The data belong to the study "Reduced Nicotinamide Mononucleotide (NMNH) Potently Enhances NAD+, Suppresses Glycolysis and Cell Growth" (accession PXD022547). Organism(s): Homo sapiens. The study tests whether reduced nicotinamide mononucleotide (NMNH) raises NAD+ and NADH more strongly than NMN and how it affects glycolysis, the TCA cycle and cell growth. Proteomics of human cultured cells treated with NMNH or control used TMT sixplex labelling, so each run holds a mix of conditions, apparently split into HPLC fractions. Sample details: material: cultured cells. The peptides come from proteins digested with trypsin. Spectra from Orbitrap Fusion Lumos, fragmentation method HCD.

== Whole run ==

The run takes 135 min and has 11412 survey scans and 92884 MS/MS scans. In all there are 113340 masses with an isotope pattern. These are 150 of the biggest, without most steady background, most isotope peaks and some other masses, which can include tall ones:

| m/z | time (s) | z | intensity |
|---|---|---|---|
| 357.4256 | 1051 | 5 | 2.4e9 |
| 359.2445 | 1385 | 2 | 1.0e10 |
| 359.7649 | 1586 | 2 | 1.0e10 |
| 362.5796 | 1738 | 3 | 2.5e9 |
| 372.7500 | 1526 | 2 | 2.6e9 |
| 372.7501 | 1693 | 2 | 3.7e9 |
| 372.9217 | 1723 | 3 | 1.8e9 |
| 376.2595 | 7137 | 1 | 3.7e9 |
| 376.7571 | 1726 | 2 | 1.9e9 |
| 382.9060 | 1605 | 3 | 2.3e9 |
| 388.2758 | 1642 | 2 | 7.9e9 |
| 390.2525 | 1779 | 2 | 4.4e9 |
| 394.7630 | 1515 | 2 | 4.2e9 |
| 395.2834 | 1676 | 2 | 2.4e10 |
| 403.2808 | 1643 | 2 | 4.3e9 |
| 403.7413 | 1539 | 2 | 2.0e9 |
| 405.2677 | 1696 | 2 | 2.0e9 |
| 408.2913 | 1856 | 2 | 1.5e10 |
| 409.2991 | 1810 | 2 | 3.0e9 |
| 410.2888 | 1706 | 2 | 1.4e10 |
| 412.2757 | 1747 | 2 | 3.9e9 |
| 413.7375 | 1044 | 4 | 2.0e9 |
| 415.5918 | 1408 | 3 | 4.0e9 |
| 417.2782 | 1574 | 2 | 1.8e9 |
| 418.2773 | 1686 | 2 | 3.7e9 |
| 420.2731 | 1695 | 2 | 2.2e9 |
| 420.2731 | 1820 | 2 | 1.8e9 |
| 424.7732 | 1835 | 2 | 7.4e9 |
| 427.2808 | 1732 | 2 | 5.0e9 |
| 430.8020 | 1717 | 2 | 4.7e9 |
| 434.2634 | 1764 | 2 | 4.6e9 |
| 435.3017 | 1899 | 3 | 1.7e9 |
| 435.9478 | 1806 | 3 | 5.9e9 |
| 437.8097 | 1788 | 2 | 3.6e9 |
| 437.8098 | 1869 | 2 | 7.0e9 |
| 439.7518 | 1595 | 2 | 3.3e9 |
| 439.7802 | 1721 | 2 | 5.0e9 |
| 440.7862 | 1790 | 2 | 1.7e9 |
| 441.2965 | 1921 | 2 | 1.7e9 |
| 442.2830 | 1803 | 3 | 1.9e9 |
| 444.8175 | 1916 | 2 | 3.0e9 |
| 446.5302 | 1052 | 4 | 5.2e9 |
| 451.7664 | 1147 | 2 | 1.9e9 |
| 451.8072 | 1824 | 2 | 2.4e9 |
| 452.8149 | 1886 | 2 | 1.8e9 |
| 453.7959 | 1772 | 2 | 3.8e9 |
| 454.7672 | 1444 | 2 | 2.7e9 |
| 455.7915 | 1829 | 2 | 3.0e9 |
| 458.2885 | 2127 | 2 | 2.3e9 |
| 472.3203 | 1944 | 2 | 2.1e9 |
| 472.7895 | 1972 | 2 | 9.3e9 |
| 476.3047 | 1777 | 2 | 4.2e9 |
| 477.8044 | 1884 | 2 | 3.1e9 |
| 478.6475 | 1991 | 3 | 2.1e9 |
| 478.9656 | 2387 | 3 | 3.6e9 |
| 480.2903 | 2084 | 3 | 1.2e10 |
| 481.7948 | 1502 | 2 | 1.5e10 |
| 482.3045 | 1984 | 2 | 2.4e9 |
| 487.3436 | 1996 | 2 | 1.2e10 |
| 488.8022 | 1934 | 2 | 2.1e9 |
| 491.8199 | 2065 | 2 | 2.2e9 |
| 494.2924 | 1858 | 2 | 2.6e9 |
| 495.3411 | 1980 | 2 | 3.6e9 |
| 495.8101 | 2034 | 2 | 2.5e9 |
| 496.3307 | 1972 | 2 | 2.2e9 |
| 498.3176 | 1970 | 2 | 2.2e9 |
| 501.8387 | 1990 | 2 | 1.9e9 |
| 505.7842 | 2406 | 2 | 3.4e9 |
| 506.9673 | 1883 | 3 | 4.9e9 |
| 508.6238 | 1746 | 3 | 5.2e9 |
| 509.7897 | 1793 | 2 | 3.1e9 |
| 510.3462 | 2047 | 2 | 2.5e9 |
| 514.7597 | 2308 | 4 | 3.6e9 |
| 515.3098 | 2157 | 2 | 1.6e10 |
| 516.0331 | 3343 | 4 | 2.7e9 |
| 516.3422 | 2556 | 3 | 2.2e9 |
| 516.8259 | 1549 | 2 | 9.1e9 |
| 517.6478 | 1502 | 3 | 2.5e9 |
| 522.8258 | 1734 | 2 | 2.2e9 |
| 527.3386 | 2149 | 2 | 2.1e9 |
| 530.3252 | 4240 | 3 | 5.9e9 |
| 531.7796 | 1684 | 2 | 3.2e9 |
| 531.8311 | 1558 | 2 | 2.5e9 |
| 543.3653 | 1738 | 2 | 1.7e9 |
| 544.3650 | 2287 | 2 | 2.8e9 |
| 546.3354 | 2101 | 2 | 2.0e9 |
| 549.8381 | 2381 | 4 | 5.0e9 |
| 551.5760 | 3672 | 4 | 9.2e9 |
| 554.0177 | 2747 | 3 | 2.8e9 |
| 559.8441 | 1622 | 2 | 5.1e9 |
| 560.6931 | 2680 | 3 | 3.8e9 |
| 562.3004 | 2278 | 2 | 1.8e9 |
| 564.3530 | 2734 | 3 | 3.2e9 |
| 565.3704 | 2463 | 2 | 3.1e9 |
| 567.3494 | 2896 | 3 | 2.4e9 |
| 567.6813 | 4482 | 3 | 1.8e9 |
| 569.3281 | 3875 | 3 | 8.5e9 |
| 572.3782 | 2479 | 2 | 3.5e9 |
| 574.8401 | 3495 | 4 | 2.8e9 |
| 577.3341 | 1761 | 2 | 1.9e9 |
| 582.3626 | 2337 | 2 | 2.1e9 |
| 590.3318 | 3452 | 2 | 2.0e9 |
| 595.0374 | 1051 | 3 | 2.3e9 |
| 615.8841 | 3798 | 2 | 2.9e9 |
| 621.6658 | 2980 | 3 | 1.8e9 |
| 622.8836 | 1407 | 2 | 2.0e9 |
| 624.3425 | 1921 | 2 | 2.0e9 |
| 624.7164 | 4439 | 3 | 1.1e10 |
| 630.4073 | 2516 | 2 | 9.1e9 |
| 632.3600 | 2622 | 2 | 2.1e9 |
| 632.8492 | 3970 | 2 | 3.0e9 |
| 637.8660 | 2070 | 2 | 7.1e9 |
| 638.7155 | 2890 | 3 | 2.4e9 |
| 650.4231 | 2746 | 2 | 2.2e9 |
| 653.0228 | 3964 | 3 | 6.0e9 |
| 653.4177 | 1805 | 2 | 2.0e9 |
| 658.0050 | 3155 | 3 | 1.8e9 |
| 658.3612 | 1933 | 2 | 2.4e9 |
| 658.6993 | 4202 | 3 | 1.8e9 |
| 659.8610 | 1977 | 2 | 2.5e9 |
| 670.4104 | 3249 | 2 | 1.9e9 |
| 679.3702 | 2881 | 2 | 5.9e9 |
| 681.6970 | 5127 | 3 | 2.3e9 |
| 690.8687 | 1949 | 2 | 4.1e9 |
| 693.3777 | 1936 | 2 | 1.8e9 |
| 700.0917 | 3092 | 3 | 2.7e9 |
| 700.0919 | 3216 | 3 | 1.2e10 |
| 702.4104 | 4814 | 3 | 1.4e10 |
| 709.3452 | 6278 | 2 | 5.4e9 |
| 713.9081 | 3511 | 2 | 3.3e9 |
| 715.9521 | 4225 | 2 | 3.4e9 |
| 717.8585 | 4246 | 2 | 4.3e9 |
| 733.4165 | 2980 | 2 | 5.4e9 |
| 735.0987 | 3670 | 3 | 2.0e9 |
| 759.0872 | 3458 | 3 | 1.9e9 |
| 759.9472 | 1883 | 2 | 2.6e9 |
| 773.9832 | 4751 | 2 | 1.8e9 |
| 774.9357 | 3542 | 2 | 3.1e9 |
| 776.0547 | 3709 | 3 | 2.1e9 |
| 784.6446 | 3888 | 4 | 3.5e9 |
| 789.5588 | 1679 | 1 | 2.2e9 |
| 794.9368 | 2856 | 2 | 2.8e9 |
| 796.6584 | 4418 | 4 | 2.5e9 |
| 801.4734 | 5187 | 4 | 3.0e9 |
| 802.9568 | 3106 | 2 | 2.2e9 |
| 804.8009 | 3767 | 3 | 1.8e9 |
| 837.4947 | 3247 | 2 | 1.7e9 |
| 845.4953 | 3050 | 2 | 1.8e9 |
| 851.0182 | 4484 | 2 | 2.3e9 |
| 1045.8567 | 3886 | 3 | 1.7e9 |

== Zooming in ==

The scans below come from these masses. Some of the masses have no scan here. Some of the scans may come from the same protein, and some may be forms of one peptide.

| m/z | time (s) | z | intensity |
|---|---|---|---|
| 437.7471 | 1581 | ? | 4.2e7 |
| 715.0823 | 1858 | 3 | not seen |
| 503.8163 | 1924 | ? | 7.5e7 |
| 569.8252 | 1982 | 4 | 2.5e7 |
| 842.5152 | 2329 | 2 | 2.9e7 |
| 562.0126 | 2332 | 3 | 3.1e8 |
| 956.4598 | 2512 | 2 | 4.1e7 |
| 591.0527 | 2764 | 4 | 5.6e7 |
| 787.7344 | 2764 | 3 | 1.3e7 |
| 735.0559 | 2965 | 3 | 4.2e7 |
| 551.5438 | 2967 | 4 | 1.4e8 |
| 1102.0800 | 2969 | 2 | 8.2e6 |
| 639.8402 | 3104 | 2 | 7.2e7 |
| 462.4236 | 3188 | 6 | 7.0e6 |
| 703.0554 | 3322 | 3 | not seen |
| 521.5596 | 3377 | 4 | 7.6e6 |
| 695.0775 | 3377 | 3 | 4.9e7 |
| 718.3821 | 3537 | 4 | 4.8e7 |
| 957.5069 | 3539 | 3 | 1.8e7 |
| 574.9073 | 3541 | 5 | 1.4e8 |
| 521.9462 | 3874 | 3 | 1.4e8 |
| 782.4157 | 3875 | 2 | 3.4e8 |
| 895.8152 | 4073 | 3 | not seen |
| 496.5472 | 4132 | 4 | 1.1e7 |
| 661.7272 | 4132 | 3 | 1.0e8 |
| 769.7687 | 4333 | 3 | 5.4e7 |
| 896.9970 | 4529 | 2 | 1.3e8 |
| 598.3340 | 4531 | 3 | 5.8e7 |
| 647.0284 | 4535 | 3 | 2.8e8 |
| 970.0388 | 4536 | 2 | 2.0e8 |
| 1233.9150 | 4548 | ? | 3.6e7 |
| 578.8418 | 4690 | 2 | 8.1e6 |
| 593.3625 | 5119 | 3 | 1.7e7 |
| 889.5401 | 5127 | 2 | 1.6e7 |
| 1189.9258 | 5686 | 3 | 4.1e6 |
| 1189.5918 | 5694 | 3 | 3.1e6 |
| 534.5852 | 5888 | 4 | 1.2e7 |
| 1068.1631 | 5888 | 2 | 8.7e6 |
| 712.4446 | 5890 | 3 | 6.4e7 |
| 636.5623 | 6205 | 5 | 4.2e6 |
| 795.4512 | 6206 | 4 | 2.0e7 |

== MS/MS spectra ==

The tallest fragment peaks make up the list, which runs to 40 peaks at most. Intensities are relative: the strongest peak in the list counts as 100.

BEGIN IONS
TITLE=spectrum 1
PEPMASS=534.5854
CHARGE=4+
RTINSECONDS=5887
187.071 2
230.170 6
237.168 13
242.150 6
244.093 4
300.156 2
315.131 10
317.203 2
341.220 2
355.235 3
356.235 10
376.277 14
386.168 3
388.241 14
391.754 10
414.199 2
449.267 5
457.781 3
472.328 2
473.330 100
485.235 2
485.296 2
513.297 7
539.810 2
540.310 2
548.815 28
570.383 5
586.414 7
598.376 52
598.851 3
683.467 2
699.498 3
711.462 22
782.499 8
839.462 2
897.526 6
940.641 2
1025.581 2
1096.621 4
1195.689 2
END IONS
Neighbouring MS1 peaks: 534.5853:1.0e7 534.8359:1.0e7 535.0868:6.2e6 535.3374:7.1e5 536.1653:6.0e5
Annotated peaks:
internal AD	187.071
tag ion	230.170
y2++	237.168
internal LQ	242.150
internal DQ	244.093
internal IAD	300.156
internal ADQ	315.131
b1	317.203
internal VLQ	341.220
internal LQL	355.235
y1	376.277
internal ADQA	386.168
b2	388.241
internal DQAV	414.199
y2	473.330
b3	485.296
a4	570.383
y3	586.414
b4	598.376
a5	683.467
y4	699.498
b5	711.462
b6	782.499
b7	897.526
y6	940.641
b8	1025.581
b9	1096.621
b10	1195.689
Candidate: (tmt)-SAPLIADQAVLQLLPK(tmt) [almost certain, 99%]
Protein: Neutral cholesterol ester hydrolase 1 (NCEH1, Q6PIU2)

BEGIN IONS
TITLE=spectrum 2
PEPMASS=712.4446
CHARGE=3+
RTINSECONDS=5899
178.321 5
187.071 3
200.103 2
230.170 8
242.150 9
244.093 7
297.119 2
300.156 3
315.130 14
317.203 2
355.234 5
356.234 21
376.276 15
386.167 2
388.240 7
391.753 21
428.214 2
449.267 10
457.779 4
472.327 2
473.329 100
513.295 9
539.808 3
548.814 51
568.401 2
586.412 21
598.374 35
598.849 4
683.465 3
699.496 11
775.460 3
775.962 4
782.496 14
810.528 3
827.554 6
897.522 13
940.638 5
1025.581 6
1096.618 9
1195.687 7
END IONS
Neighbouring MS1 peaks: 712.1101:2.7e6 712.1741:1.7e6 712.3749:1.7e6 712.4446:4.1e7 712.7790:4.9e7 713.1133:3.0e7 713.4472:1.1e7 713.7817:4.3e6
Same neutral mass as scan 1, at another charge and at about the same time. Recurring here: scan 1's b8, b9, b10, y1, y2, y3, y4 and y6.
Annotated peaks:
internal AD	187.071
internal QA	200.103
tag ion	230.170
internal LQ	242.150
internal DQ	244.093
internal IAD	300.156
internal ADQ	315.130
b1	317.203
internal LQL	355.234
y1	376.276
internal ADQA	386.167
b2	388.240
internal IADQ	428.214
y2	473.329
y3-H2O	568.401
y3	586.412
b4	598.374
y4	699.496
b6	782.496
y5-NH3	810.528
y5	827.554
b7	897.522
y6	940.638
b8	1025.581
b9	1096.618
b10	1195.687
Candidate: (tmt)-SAPLIADQAVLQLLPK(tmt) [almost certain, 99%]
Protein: Neutral cholesterol ester hydrolase 1 (NCEH1, Q6PIU2)

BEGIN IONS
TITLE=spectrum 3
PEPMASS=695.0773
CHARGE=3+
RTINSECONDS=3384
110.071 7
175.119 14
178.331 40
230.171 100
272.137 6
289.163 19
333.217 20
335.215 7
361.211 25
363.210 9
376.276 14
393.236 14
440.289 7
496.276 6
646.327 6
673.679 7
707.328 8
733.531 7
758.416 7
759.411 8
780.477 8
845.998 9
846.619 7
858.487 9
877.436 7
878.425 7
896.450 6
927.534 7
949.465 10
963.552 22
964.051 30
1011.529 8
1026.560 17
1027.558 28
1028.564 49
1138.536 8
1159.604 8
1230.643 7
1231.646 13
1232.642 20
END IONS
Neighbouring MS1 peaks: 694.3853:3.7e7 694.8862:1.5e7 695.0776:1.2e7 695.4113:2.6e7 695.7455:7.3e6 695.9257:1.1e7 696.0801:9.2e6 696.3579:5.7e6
Annotated peaks:
tag ion	230.171
y1	376.276
b1	393.236
a2	496.276
y2	733.531
y11++	780.477
y12++	845.998
y3	846.619
b6-H2O	878.425
b6	896.450
b9	1138.536
Candidate: (tmt)-YMGDLSGGQVLK(tmt)K(tmt) [highly likely, 90%]
Protein: Heme oxygenase 2 (HMOX2, P30519)

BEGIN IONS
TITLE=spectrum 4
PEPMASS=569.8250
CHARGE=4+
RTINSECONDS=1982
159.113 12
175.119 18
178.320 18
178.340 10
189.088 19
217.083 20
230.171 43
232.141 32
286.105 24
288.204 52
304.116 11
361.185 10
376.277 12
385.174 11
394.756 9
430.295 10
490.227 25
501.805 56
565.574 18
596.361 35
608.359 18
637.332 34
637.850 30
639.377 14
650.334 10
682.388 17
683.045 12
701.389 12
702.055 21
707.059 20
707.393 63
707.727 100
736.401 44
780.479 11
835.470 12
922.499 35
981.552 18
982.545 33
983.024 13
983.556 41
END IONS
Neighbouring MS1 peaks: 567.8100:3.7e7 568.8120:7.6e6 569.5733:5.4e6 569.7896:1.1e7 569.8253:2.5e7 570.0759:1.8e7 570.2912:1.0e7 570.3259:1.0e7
Annotated peaks:
y1	175.119
tag ion	230.171
y2	232.141
y3	361.185
b3++	394.756
y4	490.227
b5++	501.805
precursor-NH3++++	565.574
b10+++	596.361
b7++	608.359
y9++	637.850
b11+++	639.377
b12+++	682.388
Candidate: (tmt)-SK(tmt)NVDVNVK(tmt)DEEGR [almost certain, 99%]
Protein: Acyl-CoA-binding domain-containing protein 6 (ACBD6, Q9BR61)

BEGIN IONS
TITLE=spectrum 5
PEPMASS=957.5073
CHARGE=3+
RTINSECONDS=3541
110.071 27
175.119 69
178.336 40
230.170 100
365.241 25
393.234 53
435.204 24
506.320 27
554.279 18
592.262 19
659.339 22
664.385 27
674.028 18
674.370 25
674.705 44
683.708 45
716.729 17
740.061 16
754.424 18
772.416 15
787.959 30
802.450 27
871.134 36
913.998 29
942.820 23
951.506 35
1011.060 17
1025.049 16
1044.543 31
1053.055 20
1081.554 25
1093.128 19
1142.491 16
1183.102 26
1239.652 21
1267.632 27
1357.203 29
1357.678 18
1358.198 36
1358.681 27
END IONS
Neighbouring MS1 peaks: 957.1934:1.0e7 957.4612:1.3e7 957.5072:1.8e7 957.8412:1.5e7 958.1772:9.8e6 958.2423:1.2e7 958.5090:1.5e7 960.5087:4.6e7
Annotated peaks:
immonium H	110.071
y1	175.119
tag ion	230.170
a1	365.241
b1	393.234
b2	506.320
y4	554.279
b4	664.385
b11++	802.450
y12++	913.998
precursor-H2O+++	951.506
b8	1044.543
b14++	1053.055
y8	1081.554
y18++	1183.102
y19++	1239.652
y9	1267.632
Candidate: (tmt)-YIGTGHADTTK(tmt)WEWLVNQHR [highly likely, 90%]
Protein: Splicing factor 3B subunit 5 (SF3B5, Q9BWJ5)

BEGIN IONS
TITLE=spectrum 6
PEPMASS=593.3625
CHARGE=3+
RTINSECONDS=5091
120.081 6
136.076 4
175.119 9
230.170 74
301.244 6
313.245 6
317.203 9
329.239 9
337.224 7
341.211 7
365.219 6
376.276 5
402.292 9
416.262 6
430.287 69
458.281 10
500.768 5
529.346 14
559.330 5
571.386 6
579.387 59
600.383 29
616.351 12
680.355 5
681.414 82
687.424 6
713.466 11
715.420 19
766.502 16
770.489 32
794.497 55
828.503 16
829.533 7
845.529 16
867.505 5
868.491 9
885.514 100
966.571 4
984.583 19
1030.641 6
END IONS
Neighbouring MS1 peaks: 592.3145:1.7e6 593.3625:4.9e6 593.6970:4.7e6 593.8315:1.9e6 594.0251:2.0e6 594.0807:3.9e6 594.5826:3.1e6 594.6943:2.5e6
Annotated peaks:
y1	175.119
tag ion	230.170
b1	317.203
internal IPPG	365.219
a2	402.292
y3	416.262
b2	430.287
y4	529.346
y5	600.383
b5	681.414
y6	713.466
a6	766.502
y7	770.489
b6	794.497
y8-NH3	868.491
y8	885.514
y9	984.583
Candidate: (tmt)-SIPPGLVN(deam)GLALQLR [almost certain, 99%]
Protein: BH3-interacting domain death agonist (BID, P55957)

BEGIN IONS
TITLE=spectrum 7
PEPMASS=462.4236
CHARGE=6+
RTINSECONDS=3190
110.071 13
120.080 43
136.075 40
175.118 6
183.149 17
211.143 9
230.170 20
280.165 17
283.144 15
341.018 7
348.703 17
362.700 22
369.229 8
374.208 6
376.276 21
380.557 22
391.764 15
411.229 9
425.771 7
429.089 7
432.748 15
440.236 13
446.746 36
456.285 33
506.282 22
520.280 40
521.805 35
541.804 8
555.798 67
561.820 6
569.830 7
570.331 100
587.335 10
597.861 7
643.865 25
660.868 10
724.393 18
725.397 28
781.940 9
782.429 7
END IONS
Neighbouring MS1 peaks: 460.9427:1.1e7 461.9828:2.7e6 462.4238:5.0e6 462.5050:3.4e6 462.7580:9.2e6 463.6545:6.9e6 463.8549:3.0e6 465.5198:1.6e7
Annotated peaks:
immonium H	110.071
immonium F	120.080
immonium Y	136.075
internal PL-CO	183.149
internal PL	211.143
tag ion	230.170
b4++	362.700
internal PLY	374.208
y1	376.276
y7+++	380.557
y4++	391.764
b5++	411.229
b6++	446.746
y5++	456.285
b7++	520.280
y6++	521.805
b8++	555.798
y7-NH3++	561.820
y7++	570.331
b3	587.335
y8++	643.865
b10++	660.868
b4	724.393
y9++	725.397
y10++	781.940
Candidate: NK(tmt)DHPAFAPLYFPMELHRK(tmt) [almost certain, 99%]
Protein: Heme oxygenase 2 (HMOX2, P30519)

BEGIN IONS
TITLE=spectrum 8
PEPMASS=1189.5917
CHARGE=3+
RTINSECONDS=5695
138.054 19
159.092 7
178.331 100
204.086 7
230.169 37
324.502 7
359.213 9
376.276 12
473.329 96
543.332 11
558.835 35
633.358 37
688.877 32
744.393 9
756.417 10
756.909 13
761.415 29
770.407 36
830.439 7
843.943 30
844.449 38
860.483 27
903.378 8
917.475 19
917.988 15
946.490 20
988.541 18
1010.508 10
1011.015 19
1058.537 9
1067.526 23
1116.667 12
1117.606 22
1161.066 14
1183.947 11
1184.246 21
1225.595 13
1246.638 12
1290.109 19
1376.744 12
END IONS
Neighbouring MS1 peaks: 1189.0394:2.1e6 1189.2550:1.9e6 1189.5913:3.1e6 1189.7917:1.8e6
Annotated peaks:
immonium W	159.092
tag ion	230.169
b1	359.213
y1	376.276
y2	473.329
b3	543.332
b6++	558.835
y3	633.358
b8++	688.877
y4-NH3	744.393
y4	761.415
b9++	770.407
b10++	843.943
b10++ M+1	844.449
y5	860.483
b11++	917.475
y6	988.541
b13++	1010.508
b13++ M+1	1011.015
b14++	1067.526
b6	1116.667
y8	1246.638
b8	1376.744
Candidate: (tmt)-EALTK(tmt)DMEYFFGENWEEQVQC(cam)PK(tmt) isolated at M+1 [almost certain, 98%]
Protein: Heme oxygenase 2 (HMOX2, P30519)

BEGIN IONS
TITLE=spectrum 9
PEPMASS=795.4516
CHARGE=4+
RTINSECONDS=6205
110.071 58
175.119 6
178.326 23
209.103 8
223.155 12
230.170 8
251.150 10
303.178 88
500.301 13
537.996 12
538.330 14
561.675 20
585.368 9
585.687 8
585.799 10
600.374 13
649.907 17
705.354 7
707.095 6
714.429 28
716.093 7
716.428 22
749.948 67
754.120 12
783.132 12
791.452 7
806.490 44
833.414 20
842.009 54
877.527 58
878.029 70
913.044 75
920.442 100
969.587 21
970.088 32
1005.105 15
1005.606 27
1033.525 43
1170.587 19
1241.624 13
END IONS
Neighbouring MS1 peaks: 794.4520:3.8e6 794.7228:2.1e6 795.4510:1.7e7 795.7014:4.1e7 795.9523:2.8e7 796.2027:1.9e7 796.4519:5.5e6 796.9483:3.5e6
Annotated peaks:
immonium H	110.071
y1	175.119
internal AH	209.103
internal HI-CO	223.155
tag ion	230.170
internal HI	251.150
y2	303.178
y11++	585.799
b7++	600.374
b8++	649.907
y6	705.354
b4	714.429
b17+++	716.093
b10++	749.948
b11++	806.490
y8	833.414
b12++	842.009
b13++	877.527
b13++ M+1	878.029
b14++	913.044
y9	920.442
b15++	969.587
b15++ M+1	970.088
b16++	1005.105
b16++ M+1	1005.606
y10	1033.525
y11	1170.587
y12	1241.624
Candidate: (tmt)-LIEEK(tmt)GAVEALAAALAHISGATSVDQR [almost certain, 99%]
Protein: Nucleolar RNA helicase 2 (DDX21, Q9NR30)

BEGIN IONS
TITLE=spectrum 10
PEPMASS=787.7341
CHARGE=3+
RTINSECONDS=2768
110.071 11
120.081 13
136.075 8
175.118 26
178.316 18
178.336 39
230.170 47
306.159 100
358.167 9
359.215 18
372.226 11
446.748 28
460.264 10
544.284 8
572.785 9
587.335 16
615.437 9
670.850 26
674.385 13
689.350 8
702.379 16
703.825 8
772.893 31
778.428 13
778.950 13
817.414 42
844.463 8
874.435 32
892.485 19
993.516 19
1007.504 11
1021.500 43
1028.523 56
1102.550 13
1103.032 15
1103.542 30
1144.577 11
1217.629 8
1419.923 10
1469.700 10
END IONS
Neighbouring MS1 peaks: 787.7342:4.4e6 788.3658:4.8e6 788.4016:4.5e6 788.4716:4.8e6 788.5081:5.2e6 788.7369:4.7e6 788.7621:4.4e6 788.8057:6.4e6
Annotated peaks:
immonium H	110.071
immonium F	120.081
y1	175.118
tag ion	230.170
y2	306.159
b1	359.215
y6++	446.748
b2	460.264
y8++	572.785
internal DGK(tmt)G	587.335
y10++	670.850
b4	702.379
y12++	772.893
b5	817.414
b6	874.435
y6	892.485
y7	1007.504
b7	1021.500
b15++	1028.523
y8	1144.577
b9	1217.629
b11	1469.700
Candidate: (tmt)-ETLEDGFPVHDGK(tmt)GDMR [almost certain, 99%]
Protein: Heme oxygenase 2 (HMOX2, P30519)

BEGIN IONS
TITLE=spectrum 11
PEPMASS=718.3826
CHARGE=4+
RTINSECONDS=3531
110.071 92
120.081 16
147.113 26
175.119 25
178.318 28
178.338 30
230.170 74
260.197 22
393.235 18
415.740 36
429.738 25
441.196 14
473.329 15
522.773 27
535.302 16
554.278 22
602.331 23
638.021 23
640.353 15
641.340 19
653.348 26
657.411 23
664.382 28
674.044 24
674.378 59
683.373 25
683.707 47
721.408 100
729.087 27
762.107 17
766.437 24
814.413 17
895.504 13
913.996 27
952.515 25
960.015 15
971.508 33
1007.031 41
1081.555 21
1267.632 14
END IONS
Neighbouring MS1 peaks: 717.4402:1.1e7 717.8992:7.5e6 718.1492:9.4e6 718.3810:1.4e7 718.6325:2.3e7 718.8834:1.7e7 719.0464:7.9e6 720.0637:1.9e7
The same neutral mass as scan 5, at another charge and at about the same time. Shared peaks include that scan's b1, b4, y1, y4, y8, y9 and y12++.
Annotated peaks:
immonium H	110.071
y1	175.119
tag ion	230.170
b1	393.235
b6++	429.738
b8++	522.773
b11+++	535.302
y4	554.278
y5	653.348
b4	664.382
b5	721.408
y6	766.437
y12++	913.996
y7	952.515
b13++	960.015
y13++	971.508
y14++	1007.031
y8	1081.555
y9	1267.632
Candidate: (tmt)-YIGTGHADTTK(tmt)WEWLVNQHR [almost certain, 99%]
Protein: Splicing factor 3B subunit 5 (SF3B5, Q9BWJ5)

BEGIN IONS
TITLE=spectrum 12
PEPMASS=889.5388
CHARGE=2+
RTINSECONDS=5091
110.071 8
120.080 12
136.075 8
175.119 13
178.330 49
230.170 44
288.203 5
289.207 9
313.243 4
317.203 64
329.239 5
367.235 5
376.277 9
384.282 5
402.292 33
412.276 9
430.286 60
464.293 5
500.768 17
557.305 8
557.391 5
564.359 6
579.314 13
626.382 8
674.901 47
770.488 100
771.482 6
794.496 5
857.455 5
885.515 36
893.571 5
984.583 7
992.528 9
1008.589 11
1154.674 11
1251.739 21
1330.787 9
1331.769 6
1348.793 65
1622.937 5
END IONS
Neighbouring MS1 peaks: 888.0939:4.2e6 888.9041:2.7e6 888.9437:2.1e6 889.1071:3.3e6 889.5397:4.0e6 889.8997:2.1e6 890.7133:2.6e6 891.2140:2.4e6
Same neutral mass as scan 6, at another charge and at about the same time. The peaks in common include scan 6's b1, b2, b6, y1, y7, y8 and y9.
Annotated peaks:
y1	175.119
tag ion	230.170
y2	288.203
a1	289.207
b1	317.203
internal PGLV	367.235
a2	402.292
b2-H2O	412.276
b2	430.286
internal PPGLVN(deam)	579.314
y13++	674.901
y7	770.488
b6	794.496
y8	885.515
b7	893.571
y9	984.583
b8	1008.589
y12	1251.739
y13-NH3	1331.769
y13	1348.793
Candidate: (tmt)-SIPPGLVN(deam)GLALQLR [almost certain, 99%]
Protein: BH3-interacting domain death agonist (BID, P55957)

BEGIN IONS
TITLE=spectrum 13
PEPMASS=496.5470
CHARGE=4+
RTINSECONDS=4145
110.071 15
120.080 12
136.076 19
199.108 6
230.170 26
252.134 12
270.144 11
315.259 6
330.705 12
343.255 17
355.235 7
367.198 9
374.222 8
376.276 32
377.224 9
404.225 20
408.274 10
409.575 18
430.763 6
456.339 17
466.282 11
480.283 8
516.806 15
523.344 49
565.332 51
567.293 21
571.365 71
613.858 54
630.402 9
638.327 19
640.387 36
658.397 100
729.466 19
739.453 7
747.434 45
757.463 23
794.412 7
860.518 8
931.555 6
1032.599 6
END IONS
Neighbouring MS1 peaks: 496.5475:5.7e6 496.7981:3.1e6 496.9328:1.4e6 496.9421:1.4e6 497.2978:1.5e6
Annotated peaks:
immonium H	110.071
immonium F	120.080
internal PT	199.108
tag ion	230.170
internal PTA-H2O	252.134
internal PTA	270.144
a1	315.259
y3++	330.705
b1	343.255
internal PPTA	367.198
y4++	374.222
y1	376.276
y8+++	377.224
y9+++	409.575
y5++	430.763
b2	456.339
y6++	466.282
internal PPTAI	480.283
y7++	516.806
y2	523.344
y8++	565.332
b3	571.365
y9++	613.858
a4	630.402
b4-H2O	640.387
b4	658.397
a5	729.466
b5-H2O	739.453
y4	747.434
b5	757.463
y5	860.518
y6	931.555
y7	1032.599
Candidate: (tmt)-LLDSVPPTAISHFK(tmt) [almost certain, 99%]
Protein: Nucleolar RNA helicase 2 (DDX21, Q9NR30)

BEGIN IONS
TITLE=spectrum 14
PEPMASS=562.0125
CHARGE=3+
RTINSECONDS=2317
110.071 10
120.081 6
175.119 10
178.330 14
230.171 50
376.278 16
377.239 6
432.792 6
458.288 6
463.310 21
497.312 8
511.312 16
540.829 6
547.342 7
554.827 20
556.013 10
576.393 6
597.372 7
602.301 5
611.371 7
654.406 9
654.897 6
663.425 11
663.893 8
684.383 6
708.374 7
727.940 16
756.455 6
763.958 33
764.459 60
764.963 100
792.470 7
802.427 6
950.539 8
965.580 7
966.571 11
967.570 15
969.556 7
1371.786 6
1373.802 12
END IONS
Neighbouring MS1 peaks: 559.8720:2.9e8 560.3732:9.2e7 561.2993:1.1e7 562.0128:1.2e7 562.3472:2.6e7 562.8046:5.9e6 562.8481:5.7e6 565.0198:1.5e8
Annotated peaks:
immonium F	120.081
tag ion	230.171
y1	376.278
b1	377.239
y2	463.310
b5++	511.312
b6++	554.827
precursor-H2O+++	556.013
y3	576.393
b7++	611.371
y8++	654.406
y4	663.425
y5	792.470
y7	950.539
Candidate: (tmt)-FK(tmt)GTESISK(tmt) [almost certain, 99%]
Protein: Peptidyl-prolyl cis-trans isomerase FKBP3 (FKBP3, Q00688)

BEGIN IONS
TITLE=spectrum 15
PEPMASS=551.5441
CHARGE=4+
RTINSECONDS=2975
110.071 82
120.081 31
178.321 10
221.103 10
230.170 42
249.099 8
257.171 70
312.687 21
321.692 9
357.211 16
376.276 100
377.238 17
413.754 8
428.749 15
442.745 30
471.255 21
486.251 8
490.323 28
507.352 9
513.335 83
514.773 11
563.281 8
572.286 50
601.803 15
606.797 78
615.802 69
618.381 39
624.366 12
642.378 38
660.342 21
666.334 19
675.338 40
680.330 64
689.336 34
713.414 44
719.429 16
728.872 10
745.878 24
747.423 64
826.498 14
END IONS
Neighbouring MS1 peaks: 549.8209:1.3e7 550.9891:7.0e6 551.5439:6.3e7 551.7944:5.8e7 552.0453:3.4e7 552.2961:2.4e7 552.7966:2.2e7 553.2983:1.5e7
Annotated peaks:
immonium H	110.071
immonium F	120.081
tag ion	230.170
y2++	257.171
y3-H2O++	312.687
y3++	321.692
y4++	357.211
y1	376.276
b1	377.238
y5++	413.754
b5++	442.745
b6++	471.255
y11+++	486.251
b2	490.323
y2	513.335
b7++	514.773
b8-H2O++	563.281
b8++	572.286
b9-H2O++	606.797
b9++	615.802
b3	618.381
y3-H2O	624.366
y3	642.378
y10++	660.342
b10-H2O++	680.330
b10++	689.336
y4	713.414
a4	719.429
y11++	728.872
b11++	745.878
b4	747.423
y5	826.498
Candidate: (tmt)-FLQEHGSDSFLAEHK(tmt) [almost certain, 99%]
Protein: Peptidyl-prolyl cis-trans isomerase FKBP3 (FKBP3, Q00688)

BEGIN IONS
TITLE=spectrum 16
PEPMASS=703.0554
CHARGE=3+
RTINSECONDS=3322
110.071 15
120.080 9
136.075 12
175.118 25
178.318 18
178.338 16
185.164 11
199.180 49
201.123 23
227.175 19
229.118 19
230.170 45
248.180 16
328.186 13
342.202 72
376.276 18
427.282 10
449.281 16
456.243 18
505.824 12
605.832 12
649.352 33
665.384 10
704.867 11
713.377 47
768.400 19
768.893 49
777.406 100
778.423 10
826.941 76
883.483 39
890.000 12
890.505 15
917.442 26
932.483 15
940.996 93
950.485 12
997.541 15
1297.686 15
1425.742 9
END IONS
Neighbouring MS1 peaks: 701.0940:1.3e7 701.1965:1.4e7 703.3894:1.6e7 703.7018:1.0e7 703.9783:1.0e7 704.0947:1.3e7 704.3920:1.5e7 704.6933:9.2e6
Annotated peaks:
immonium Y	136.075
y1	175.118
a2	199.180
internal LD-CO	201.123
b2	227.175
internal LD	229.118
tag ion	230.170
internal DLV	328.186
b3	342.202
internal DLVQ	456.243
y7++	605.832
y8++	649.352
b6-NH3	665.384
y9-NH3++	704.867
y9++	713.377
y10-H2O++	768.400
y10-NH3++	768.893
y10++	777.406
y11++	826.941
y12++	883.483
y13-NH3++	932.483
y13++	940.996
y14++	997.541
y8	1297.686
y9	1425.742
Candidate: LLDLVQQSC(cam)NYK(tmt)QLR [almost certain, 99%]
Protein: NHP2-like protein 1 (SNU13, P55769)

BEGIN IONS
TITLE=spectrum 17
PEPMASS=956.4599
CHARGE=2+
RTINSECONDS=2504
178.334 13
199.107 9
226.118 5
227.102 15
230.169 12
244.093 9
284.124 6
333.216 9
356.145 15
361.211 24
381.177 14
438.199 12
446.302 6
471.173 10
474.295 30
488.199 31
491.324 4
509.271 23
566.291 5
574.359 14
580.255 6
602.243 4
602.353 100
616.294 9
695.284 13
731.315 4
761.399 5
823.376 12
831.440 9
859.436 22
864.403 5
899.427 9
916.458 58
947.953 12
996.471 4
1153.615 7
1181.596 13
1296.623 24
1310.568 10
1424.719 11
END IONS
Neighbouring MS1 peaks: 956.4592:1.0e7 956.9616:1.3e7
Annotated peaks:
tag ion	230.169
y2-H2O	244.093
y4-NH3	471.173
y4	488.199
b12++	761.399
precursor-NH3++	947.953
b11	1424.719
Candidate: MLQPC(cam)GPPADK(tmt)PEEN [about even, 60%]
Protein: Splicing factor 3B subunit 5 (SF3B5, Q9BWJ5), if the peptide is right

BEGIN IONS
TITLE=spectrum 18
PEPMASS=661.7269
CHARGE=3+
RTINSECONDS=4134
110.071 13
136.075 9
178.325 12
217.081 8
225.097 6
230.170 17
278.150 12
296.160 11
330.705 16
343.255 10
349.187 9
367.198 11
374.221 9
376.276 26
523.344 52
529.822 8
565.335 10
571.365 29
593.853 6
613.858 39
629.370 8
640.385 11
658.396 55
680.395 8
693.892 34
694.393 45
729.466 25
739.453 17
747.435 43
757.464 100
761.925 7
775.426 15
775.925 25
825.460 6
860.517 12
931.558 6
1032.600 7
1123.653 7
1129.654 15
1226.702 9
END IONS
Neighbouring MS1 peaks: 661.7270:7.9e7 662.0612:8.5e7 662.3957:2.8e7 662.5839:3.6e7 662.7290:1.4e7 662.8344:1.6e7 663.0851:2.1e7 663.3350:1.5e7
Same neutral mass as scan 13, at another charge and at about the same time. Recurring here: that scan's y3++, y4, y4++, y5, y6, y7, y8++ and y9++.
Annotated peaks:
immonium H	110.071
internal SH	225.097
tag ion	230.170
internal PPT-H2O	278.150
internal PPT	296.160
y3++	330.705
b1	343.255
internal PPTA	367.198
y4++	374.221
y1	376.276
y2	523.344
y8++	565.335
b3	571.365
y9++	613.858
b4-H2O	640.385
b4	658.396
a5	729.466
b5-H2O	739.453
y4	747.435
b5	757.464
y5	860.517
y6	931.558
y7	1032.600
b9	1123.653
y8	1129.654
y9	1226.702
Candidate: (tmt)-LLDSVPPTAISHFK(tmt) [almost certain, 99%]
Protein: Nucleolar RNA helicase 2 (DDX21, Q9NR30)

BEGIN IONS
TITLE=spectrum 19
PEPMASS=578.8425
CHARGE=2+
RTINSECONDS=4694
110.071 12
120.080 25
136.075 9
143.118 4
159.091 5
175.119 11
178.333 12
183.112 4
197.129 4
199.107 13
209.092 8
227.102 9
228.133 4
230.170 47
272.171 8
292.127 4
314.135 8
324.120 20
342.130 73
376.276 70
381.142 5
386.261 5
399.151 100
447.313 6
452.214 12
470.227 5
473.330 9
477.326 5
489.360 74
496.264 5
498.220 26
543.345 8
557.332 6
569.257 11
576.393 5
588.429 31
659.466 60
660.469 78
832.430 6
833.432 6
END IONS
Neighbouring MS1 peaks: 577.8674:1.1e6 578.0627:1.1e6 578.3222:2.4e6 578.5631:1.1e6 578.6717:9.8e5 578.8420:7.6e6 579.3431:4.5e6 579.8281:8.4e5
Annotated peaks: -
Candidate: no confident match

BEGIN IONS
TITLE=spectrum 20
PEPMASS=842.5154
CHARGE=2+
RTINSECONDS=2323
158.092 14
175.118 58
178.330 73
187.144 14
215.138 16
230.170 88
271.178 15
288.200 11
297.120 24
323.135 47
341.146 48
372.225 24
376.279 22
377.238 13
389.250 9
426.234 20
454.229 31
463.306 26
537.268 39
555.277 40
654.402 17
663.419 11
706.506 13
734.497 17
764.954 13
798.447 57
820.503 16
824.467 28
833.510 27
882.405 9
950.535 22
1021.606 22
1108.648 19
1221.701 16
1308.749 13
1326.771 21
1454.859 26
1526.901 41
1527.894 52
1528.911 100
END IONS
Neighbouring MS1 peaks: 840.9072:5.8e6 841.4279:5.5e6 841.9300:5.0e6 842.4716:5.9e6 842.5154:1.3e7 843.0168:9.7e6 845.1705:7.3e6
Same neutral mass as scan 14, at another charge and at about the same time. The peaks in common include scan 14's b1, y1, y2, y4, y7 and y8++.
Annotated peaks:
tag ion	230.170
y1	376.279
b1	377.238
y2	463.306
y8++	654.402
y4	663.419
a2	706.506
b2	734.497
precursor-H2O++	833.510
y7	950.535
b5	1021.606
b6	1108.648
b7	1221.701
b8	1308.749
Candidate: (tmt)-FK(tmt)GTESISK(tmt) [almost certain, 99%]
Protein: Peptidyl-prolyl cis-trans isomerase FKBP3 (FKBP3, Q00688)

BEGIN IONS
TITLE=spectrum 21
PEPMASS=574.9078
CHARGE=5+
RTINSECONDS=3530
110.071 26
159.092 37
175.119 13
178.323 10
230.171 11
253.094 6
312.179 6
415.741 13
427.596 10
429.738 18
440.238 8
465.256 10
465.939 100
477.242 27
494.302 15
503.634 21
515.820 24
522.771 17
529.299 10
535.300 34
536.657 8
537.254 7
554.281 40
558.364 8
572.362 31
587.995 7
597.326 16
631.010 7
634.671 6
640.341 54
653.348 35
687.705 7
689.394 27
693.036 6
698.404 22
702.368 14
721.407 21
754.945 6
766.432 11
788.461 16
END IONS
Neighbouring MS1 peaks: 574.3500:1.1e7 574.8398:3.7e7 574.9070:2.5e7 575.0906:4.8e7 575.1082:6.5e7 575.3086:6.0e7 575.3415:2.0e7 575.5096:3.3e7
The same neutral mass as scan 11, at another charge and at about the same time. Recurring here: scan 11's b5, b6++, b8++, b11+++, y1, y4, y5 and y6.
Annotated peaks:
immonium H	110.071
immonium W	159.092
y1	175.119
tag ion	230.171
y2	312.179
b6++	429.738
y3	440.238
b7++	465.256
b8++	522.771
b11+++	535.300
y4-NH3	537.254
y4	554.281
b12+++	597.326
b13+++	640.341
y5	653.348
b14+++	702.368
b5	721.407
y6	766.432
Candidate: (tmt)-YIGTGHADTTK(tmt)WEWLVNQHR [almost certain, 99%]
Protein: Splicing factor 3B subunit 5 (SF3B5, Q9BWJ5)

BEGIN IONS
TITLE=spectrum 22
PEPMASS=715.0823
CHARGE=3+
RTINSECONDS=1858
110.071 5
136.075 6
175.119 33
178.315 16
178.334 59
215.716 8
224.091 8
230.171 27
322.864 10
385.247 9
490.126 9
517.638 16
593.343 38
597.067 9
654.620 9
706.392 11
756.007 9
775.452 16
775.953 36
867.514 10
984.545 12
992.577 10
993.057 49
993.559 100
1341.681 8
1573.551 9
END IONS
Annotated peaks: -
Candidate: no peptide assigned

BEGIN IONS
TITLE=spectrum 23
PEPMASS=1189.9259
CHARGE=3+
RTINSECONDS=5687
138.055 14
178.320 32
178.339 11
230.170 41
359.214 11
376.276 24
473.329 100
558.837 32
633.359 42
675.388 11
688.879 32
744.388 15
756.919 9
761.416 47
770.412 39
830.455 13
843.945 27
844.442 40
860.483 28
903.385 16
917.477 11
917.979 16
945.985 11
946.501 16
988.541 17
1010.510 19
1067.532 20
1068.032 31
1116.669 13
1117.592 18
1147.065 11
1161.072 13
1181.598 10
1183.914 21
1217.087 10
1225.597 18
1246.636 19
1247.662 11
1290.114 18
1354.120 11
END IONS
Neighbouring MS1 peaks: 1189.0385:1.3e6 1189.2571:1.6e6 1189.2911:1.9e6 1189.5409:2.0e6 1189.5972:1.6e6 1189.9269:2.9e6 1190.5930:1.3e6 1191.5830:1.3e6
Annotated peaks:
tag ion	230.170
b1	359.214
y1	376.276
y2	473.329
b6++	558.837
y3	633.359
b8++	688.879
y4-NH3	744.388
y4	761.416
b9++	770.412
b10++	843.945
b10++ M+1	844.442
y5	860.483
b11++	917.477
b11++ M+1	917.979
b12++	945.985
y6	988.541
b13++	1010.510
b14++	1067.532
b14++ M+1	1068.032
b6	1116.669
y7	1117.592
y8	1246.636
Candidate: (tmt)-EALTK(tmt)DMEYFFGENWEEQVQC(cam)PK(tmt) isolated at M+2 [almost certain, 98%]
Protein: Heme oxygenase 2 (HMOX2, P30519)

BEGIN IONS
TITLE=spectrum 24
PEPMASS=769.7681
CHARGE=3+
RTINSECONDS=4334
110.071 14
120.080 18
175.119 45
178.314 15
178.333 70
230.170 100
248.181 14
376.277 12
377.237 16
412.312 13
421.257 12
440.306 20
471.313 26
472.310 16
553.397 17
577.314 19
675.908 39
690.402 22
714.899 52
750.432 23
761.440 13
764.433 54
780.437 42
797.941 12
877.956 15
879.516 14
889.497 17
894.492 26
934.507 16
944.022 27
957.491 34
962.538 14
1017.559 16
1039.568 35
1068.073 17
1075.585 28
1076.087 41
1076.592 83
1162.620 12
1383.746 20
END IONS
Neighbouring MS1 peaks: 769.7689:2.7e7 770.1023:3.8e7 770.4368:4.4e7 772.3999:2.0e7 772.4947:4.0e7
Annotated peaks:
immonium F	120.080
y1	175.119
tag ion	230.170
a2	412.312
y3	421.257
b2	440.306
internal K(tmt)N	472.310
y9++	675.908
b8++	714.899
b9++	764.433
y6	780.437
y11++	797.941
y12++	877.956
b11++	894.492
y13++	934.507
b12++	944.022
b6	957.491
b13++	1017.559
Candidate: (tmt)-PLLC(cam)EDK(tmt)NVPYVFVR [almost certain, 99%]
Protein: NHP2-like protein 1 (SNU13, P55769)

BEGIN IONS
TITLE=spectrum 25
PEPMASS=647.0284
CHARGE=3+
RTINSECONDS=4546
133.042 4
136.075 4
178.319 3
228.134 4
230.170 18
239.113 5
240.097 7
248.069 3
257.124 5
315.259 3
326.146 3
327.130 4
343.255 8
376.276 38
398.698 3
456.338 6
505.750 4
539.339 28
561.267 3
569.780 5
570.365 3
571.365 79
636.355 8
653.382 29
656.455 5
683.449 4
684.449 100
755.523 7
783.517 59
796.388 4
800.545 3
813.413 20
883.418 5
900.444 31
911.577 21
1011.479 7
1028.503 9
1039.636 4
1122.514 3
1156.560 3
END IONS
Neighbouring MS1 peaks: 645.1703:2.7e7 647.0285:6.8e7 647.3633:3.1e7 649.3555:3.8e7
Annotated peaks:
immonium C(cam)	133.042
immonium Y	136.075
internal VQ	228.134
tag ion	230.170
internal SC(cam)	248.069
internal QQ	257.124
a1	315.259
b1	343.255
y1	376.276
y4-NH3++	398.698
b2	456.338
y6-H2O++	505.750
y2	539.339
y7-H2O++	569.780
b3	571.365
y3-NH3	636.355
y3	653.382
a4	656.455
b4	684.449
a5	755.523
b5	783.517
y4-NH3	796.388
y4	813.413
y5-NH3	883.418
y5	900.444
b6	911.577
y6-NH3	1011.479
y6	1028.503
b7	1039.636
y7	1156.560
Candidate: (tmt)-LLDLVQQSC(cam)NYK(tmt) [almost certain, 99%]
Protein: NHP2-like protein 1 (SNU13, P55769)

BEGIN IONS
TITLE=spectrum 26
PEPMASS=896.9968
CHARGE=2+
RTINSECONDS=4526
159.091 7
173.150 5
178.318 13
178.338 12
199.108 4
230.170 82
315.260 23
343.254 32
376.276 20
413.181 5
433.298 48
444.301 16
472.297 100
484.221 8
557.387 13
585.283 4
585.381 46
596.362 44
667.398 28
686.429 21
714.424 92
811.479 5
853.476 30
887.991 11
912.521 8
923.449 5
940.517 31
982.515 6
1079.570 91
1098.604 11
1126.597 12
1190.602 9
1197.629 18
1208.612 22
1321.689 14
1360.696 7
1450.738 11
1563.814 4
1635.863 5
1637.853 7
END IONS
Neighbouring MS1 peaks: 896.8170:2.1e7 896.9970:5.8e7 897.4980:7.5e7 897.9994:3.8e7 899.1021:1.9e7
Annotated peaks:
immonium W	159.091
tag ion	230.170
a1	315.260
b1	343.254
y1	376.276
internal PEW	413.181
y2	433.298
a2	444.301
b2	472.297
internal PEWA	484.221
a3	557.387
b3	585.381
y3	596.362
y4	667.398
a4	686.429
b4	714.424
b5	811.479
y5	853.476
precursor-H2O++	887.991
a6	912.521
b6	940.517
y6	982.515
y7	1079.570
a7	1098.604
b7	1126.597
y8-H2O	1190.602
b8	1197.629
y8	1208.612
y9	1321.689
b9	1360.696
y10	1450.738
Candidate: (tmt)-LEIEPEWAYGK(tmt) [almost certain, 99%]
Protein: Peptidyl-prolyl cis-trans isomerase FKBP3 (FKBP3, Q00688)

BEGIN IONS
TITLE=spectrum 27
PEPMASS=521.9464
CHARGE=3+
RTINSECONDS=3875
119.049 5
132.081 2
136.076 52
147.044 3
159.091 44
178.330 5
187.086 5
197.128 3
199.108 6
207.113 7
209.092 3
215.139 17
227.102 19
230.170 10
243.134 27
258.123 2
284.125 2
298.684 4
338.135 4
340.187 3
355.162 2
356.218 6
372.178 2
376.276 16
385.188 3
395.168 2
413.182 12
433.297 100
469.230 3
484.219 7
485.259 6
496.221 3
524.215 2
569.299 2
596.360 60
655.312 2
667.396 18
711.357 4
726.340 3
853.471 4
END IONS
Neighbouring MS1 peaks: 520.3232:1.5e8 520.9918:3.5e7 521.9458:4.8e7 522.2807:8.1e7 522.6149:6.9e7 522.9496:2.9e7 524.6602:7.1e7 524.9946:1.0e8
Relative to scan 26, the neutral mass is about 229.16 Da lighter. Recurring here: that scan's y1, y2, y3, y4 and y5. Shifted by that mass: that scan's b2 to 243.134, b3 to 356.218, b4 to 485.259, b6 to 711.357.
Annotated peaks:
immonium Y	136.076
immonium W	159.091
internal EP-CO	199.108
internal EP-H2O	209.092
a2	215.139
internal EP	227.102
tag ion	230.170
b2	243.134
internal WA	258.123
y3++	298.684
internal IEP	340.187
b3	356.218
internal EIE	372.178
y1	376.276
internal PEW-H2O	395.168
internal PEW	413.182
y2	433.297
internal EIEP	469.230
internal PEWA	484.219
b4	485.259
y3	596.360
y4	667.396
b6	711.357
y5	853.471
Candidate: LEIEPEWAYGK(tmt) [almost certain, 99%]
Protein: Peptidyl-prolyl cis-trans isomerase FKBP3 (FKBP3, Q00688)

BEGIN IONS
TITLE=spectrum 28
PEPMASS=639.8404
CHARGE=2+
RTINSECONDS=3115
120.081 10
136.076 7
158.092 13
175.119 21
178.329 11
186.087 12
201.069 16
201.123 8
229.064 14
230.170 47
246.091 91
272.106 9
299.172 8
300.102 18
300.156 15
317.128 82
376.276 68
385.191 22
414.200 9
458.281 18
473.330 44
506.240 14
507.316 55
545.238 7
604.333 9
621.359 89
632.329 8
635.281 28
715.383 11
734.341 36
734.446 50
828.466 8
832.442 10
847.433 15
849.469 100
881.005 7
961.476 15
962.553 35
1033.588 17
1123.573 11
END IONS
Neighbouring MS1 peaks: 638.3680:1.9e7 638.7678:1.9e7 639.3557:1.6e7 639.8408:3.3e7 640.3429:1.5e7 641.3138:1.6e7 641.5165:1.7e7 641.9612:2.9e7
Annotated peaks:
internal NA-CO	158.092
internal NA	186.087
b2-NH3	229.064
tag ion	230.170
b2	246.091
internal NAL	299.172
b3-NH3	300.102
internal ALD	300.156
b3	317.128
y1	376.276
internal NALD	414.200
y2	507.316
b5	545.238
y3-NH3	604.333
y3	621.359
y4	734.446
y5-NH3	832.442
y5	849.469
y6	962.553
y7	1033.588
Candidate: MNALDLNMK(tmt) [almost certain, 99%]
Protein: Heme oxygenase 2 (HMOX2, P30519)

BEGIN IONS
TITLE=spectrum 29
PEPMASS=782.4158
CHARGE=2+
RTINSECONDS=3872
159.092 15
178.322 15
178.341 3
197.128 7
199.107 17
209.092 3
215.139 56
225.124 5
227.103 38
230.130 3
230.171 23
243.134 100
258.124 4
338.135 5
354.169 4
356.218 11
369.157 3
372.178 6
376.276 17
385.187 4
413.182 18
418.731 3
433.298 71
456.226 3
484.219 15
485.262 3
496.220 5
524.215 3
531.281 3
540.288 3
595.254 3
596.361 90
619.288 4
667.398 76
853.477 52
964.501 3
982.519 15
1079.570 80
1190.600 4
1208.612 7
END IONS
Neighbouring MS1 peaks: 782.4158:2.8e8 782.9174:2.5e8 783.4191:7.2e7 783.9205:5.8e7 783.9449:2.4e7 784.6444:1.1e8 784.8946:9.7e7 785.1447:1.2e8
Same neutral mass as scan 27, in a different charge state and at about the same time. Shared peaks include that scan's b2, b3, b4, y1, y2, y3, y4 and y5.
Annotated peaks:
immonium W	159.092
internal EP-CO	199.107
internal EP-H2O	209.092
a2	215.139
b2-H2O	225.124
internal EP	227.103
internal WA-CO	230.130
tag ion	230.171
b2	243.134
internal WA	258.124
internal EIE-H2O	354.169
b3	356.218
internal EIE	372.178
y1	376.276
internal PEW	413.182
y5-NH3++	418.731
y2	433.298
internal PEWA	484.219
b4	485.262
y7-H2O++	531.281
y7++	540.288
y3	596.361
y4	667.398
y5	853.477
y6-H2O	964.501
y6	982.519
y7	1079.570
y8-H2O	1190.600
y8	1208.612
Candidate: LEIEPEWAYGK(tmt) [almost certain, 99%]
Protein: Peptidyl-prolyl cis-trans isomerase FKBP3 (FKBP3, Q00688)

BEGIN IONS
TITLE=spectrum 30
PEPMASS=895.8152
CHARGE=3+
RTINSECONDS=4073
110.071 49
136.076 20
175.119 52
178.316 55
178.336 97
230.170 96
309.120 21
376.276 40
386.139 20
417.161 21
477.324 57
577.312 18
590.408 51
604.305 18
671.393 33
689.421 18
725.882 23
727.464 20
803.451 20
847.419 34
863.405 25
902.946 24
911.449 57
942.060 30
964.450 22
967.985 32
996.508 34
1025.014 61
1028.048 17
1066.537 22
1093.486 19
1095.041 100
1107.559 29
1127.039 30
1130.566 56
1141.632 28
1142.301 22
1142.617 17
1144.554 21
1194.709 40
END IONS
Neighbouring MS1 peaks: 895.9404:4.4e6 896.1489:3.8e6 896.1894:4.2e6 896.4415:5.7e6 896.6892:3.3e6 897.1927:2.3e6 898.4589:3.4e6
Annotated peaks:
immonium H	110.071
immonium Y	136.076
tag ion	230.170
y1	376.276
b3-H2O	386.139
internal TEAD	417.161
y2	477.324
y3	590.408
internal PK(tmt)AY	689.421
y4	727.464
y13++	942.060
y9	1194.709
Candidate: (ac)-MTEADVNPK(tmt)AYPLADAHLTK(tmt) [highly likely, 90%]
Protein: NHP2-like protein 1 (SNU13, P55769)

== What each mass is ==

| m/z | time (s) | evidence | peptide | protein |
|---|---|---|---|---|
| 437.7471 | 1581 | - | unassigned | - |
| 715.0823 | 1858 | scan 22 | unassigned | - |
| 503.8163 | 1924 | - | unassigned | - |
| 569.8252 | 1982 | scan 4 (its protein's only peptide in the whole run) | (tmt)-SK(tmt)NVDVNVK(tmt)DEEGR | ACBD6 (rests on one peptide) |
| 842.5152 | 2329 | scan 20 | (tmt)-FK(tmt)GTESISK(tmt) | FKBP3 |
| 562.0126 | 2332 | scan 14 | (tmt)-FK(tmt)GTESISK(tmt) | FKBP3 |
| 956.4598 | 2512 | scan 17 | MLQPC(cam)GPPADK(tmt)PEEN (uncertain) | SF3B5, if the peptide is right |
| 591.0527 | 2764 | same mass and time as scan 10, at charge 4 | (tmt)-ETLEDGFPVHDGK(tmt)GDMR | HMOX2 |
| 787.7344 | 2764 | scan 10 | (tmt)-ETLEDGFPVHDGK(tmt)GDMR | HMOX2 |
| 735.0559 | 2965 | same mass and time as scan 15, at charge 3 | (tmt)-FLQEHGSDSFLAEHK(tmt) | FKBP3 |
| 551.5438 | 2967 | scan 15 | (tmt)-FLQEHGSDSFLAEHK(tmt) | FKBP3 |
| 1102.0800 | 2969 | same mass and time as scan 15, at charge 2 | (tmt)-FLQEHGSDSFLAEHK(tmt) | FKBP3 |
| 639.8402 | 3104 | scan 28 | MNALDLNMK(tmt) | HMOX2 |
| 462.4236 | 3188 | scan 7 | NK(tmt)DHPAFAPLYFPMELHRK(tmt) | HMOX2 |
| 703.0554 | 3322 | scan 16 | LLDLVQQSC(cam)NYK(tmt)QLR | SNU13 |
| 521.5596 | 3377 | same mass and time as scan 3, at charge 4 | (tmt)-YMGDLSGGQVLK(tmt)K(tmt) | HMOX2 |
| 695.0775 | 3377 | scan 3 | (tmt)-YMGDLSGGQVLK(tmt)K(tmt) | HMOX2 |
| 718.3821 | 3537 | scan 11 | (tmt)-YIGTGHADTTK(tmt)WEWLVNQHR | SF3B5 |
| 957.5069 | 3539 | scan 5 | (tmt)-YIGTGHADTTK(tmt)WEWLVNQHR | SF3B5 |
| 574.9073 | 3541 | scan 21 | (tmt)-YIGTGHADTTK(tmt)WEWLVNQHR | SF3B5 |
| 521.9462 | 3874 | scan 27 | LEIEPEWAYGK(tmt) | FKBP3 |
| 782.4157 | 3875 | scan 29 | LEIEPEWAYGK(tmt) | FKBP3 |
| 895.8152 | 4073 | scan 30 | (ac)-MTEADVNPK(tmt)AYPLADAHLTK(tmt) | SNU13 |
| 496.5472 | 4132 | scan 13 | (tmt)-LLDSVPPTAISHFK(tmt) | DDX21 |
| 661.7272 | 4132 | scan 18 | (tmt)-LLDSVPPTAISHFK(tmt) | DDX21 |
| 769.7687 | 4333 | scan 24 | (tmt)-PLLC(cam)EDK(tmt)NVPYVFVR | SNU13 |
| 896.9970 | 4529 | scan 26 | (tmt)-LEIEPEWAYGK(tmt) | FKBP3 |
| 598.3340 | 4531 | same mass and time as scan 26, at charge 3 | (tmt)-LEIEPEWAYGK(tmt) | FKBP3 |
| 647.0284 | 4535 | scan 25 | (tmt)-LLDLVQQSC(cam)NYK(tmt) | SNU13 |
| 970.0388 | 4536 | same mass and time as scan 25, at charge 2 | (tmt)-LLDLVQQSC(cam)NYK(tmt) | SNU13 |
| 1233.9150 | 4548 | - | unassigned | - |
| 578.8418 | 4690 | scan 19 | unassigned | - |
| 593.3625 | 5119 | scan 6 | (tmt)-SIPPGLVN(deam)GLALQLR | BID |
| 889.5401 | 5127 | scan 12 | (tmt)-SIPPGLVN(deam)GLALQLR | BID |
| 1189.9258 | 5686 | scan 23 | (tmt)-EALTK(tmt)DMEYFFGENWEEQVQC(cam)PK(tmt) isolated at M+2 | HMOX2 |
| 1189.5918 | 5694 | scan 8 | (tmt)-EALTK(tmt)DMEYFFGENWEEQVQC(cam)PK(tmt) isolated at M+1 | HMOX2 |
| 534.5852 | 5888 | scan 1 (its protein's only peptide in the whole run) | (tmt)-SAPLIADQAVLQLLPK(tmt) | NCEH1 (rests on one peptide) |
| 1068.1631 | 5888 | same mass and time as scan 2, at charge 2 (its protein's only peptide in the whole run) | (tmt)-SAPLIADQAVLQLLPK(tmt) | NCEH1 (rests on one peptide) |
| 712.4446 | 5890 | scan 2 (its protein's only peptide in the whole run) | (tmt)-SAPLIADQAVLQLLPK(tmt) | NCEH1 (rests on one peptide) |
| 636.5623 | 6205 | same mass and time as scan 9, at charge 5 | (tmt)-LIEEK(tmt)GAVEALAAALAHISGATSVDQR | DDX21 |
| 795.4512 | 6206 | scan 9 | (tmt)-LIEEK(tmt)GAVEALAAALAHISGATSVDQR | DDX21 |

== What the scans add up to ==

- Scans 3, 7, 8, 10, 23 and 28: 5 peptides of Heme oxygenase 2 (HMOX2, P30519). These scans cover residues 88-129, 157-169, 206-214 and 247-263 of its 316 residues.
- Scans 9, 13 and 18: 2 peptides of Nucleolar RNA helicase 2 (DDX21, Q9NR30). These scans cover residues 582-595 and 601-627 of its 783 residues.
- Scans 14, 15, 20, 26, 27 and 29: 3 peptides of Peptidyl-prolyl cis-trans isomerase FKBP3 (FKBP3, Q00688). These scans cover residues 28-42, 72-80 and 190-200 of its 224 residues.
- Scans 16, 24, 25 and 30: 4 peptides of NHP2-like protein 1 (SNU13, P55769). These scans cover residues 1-20, 22-36 and 70-84 of its 128 residues.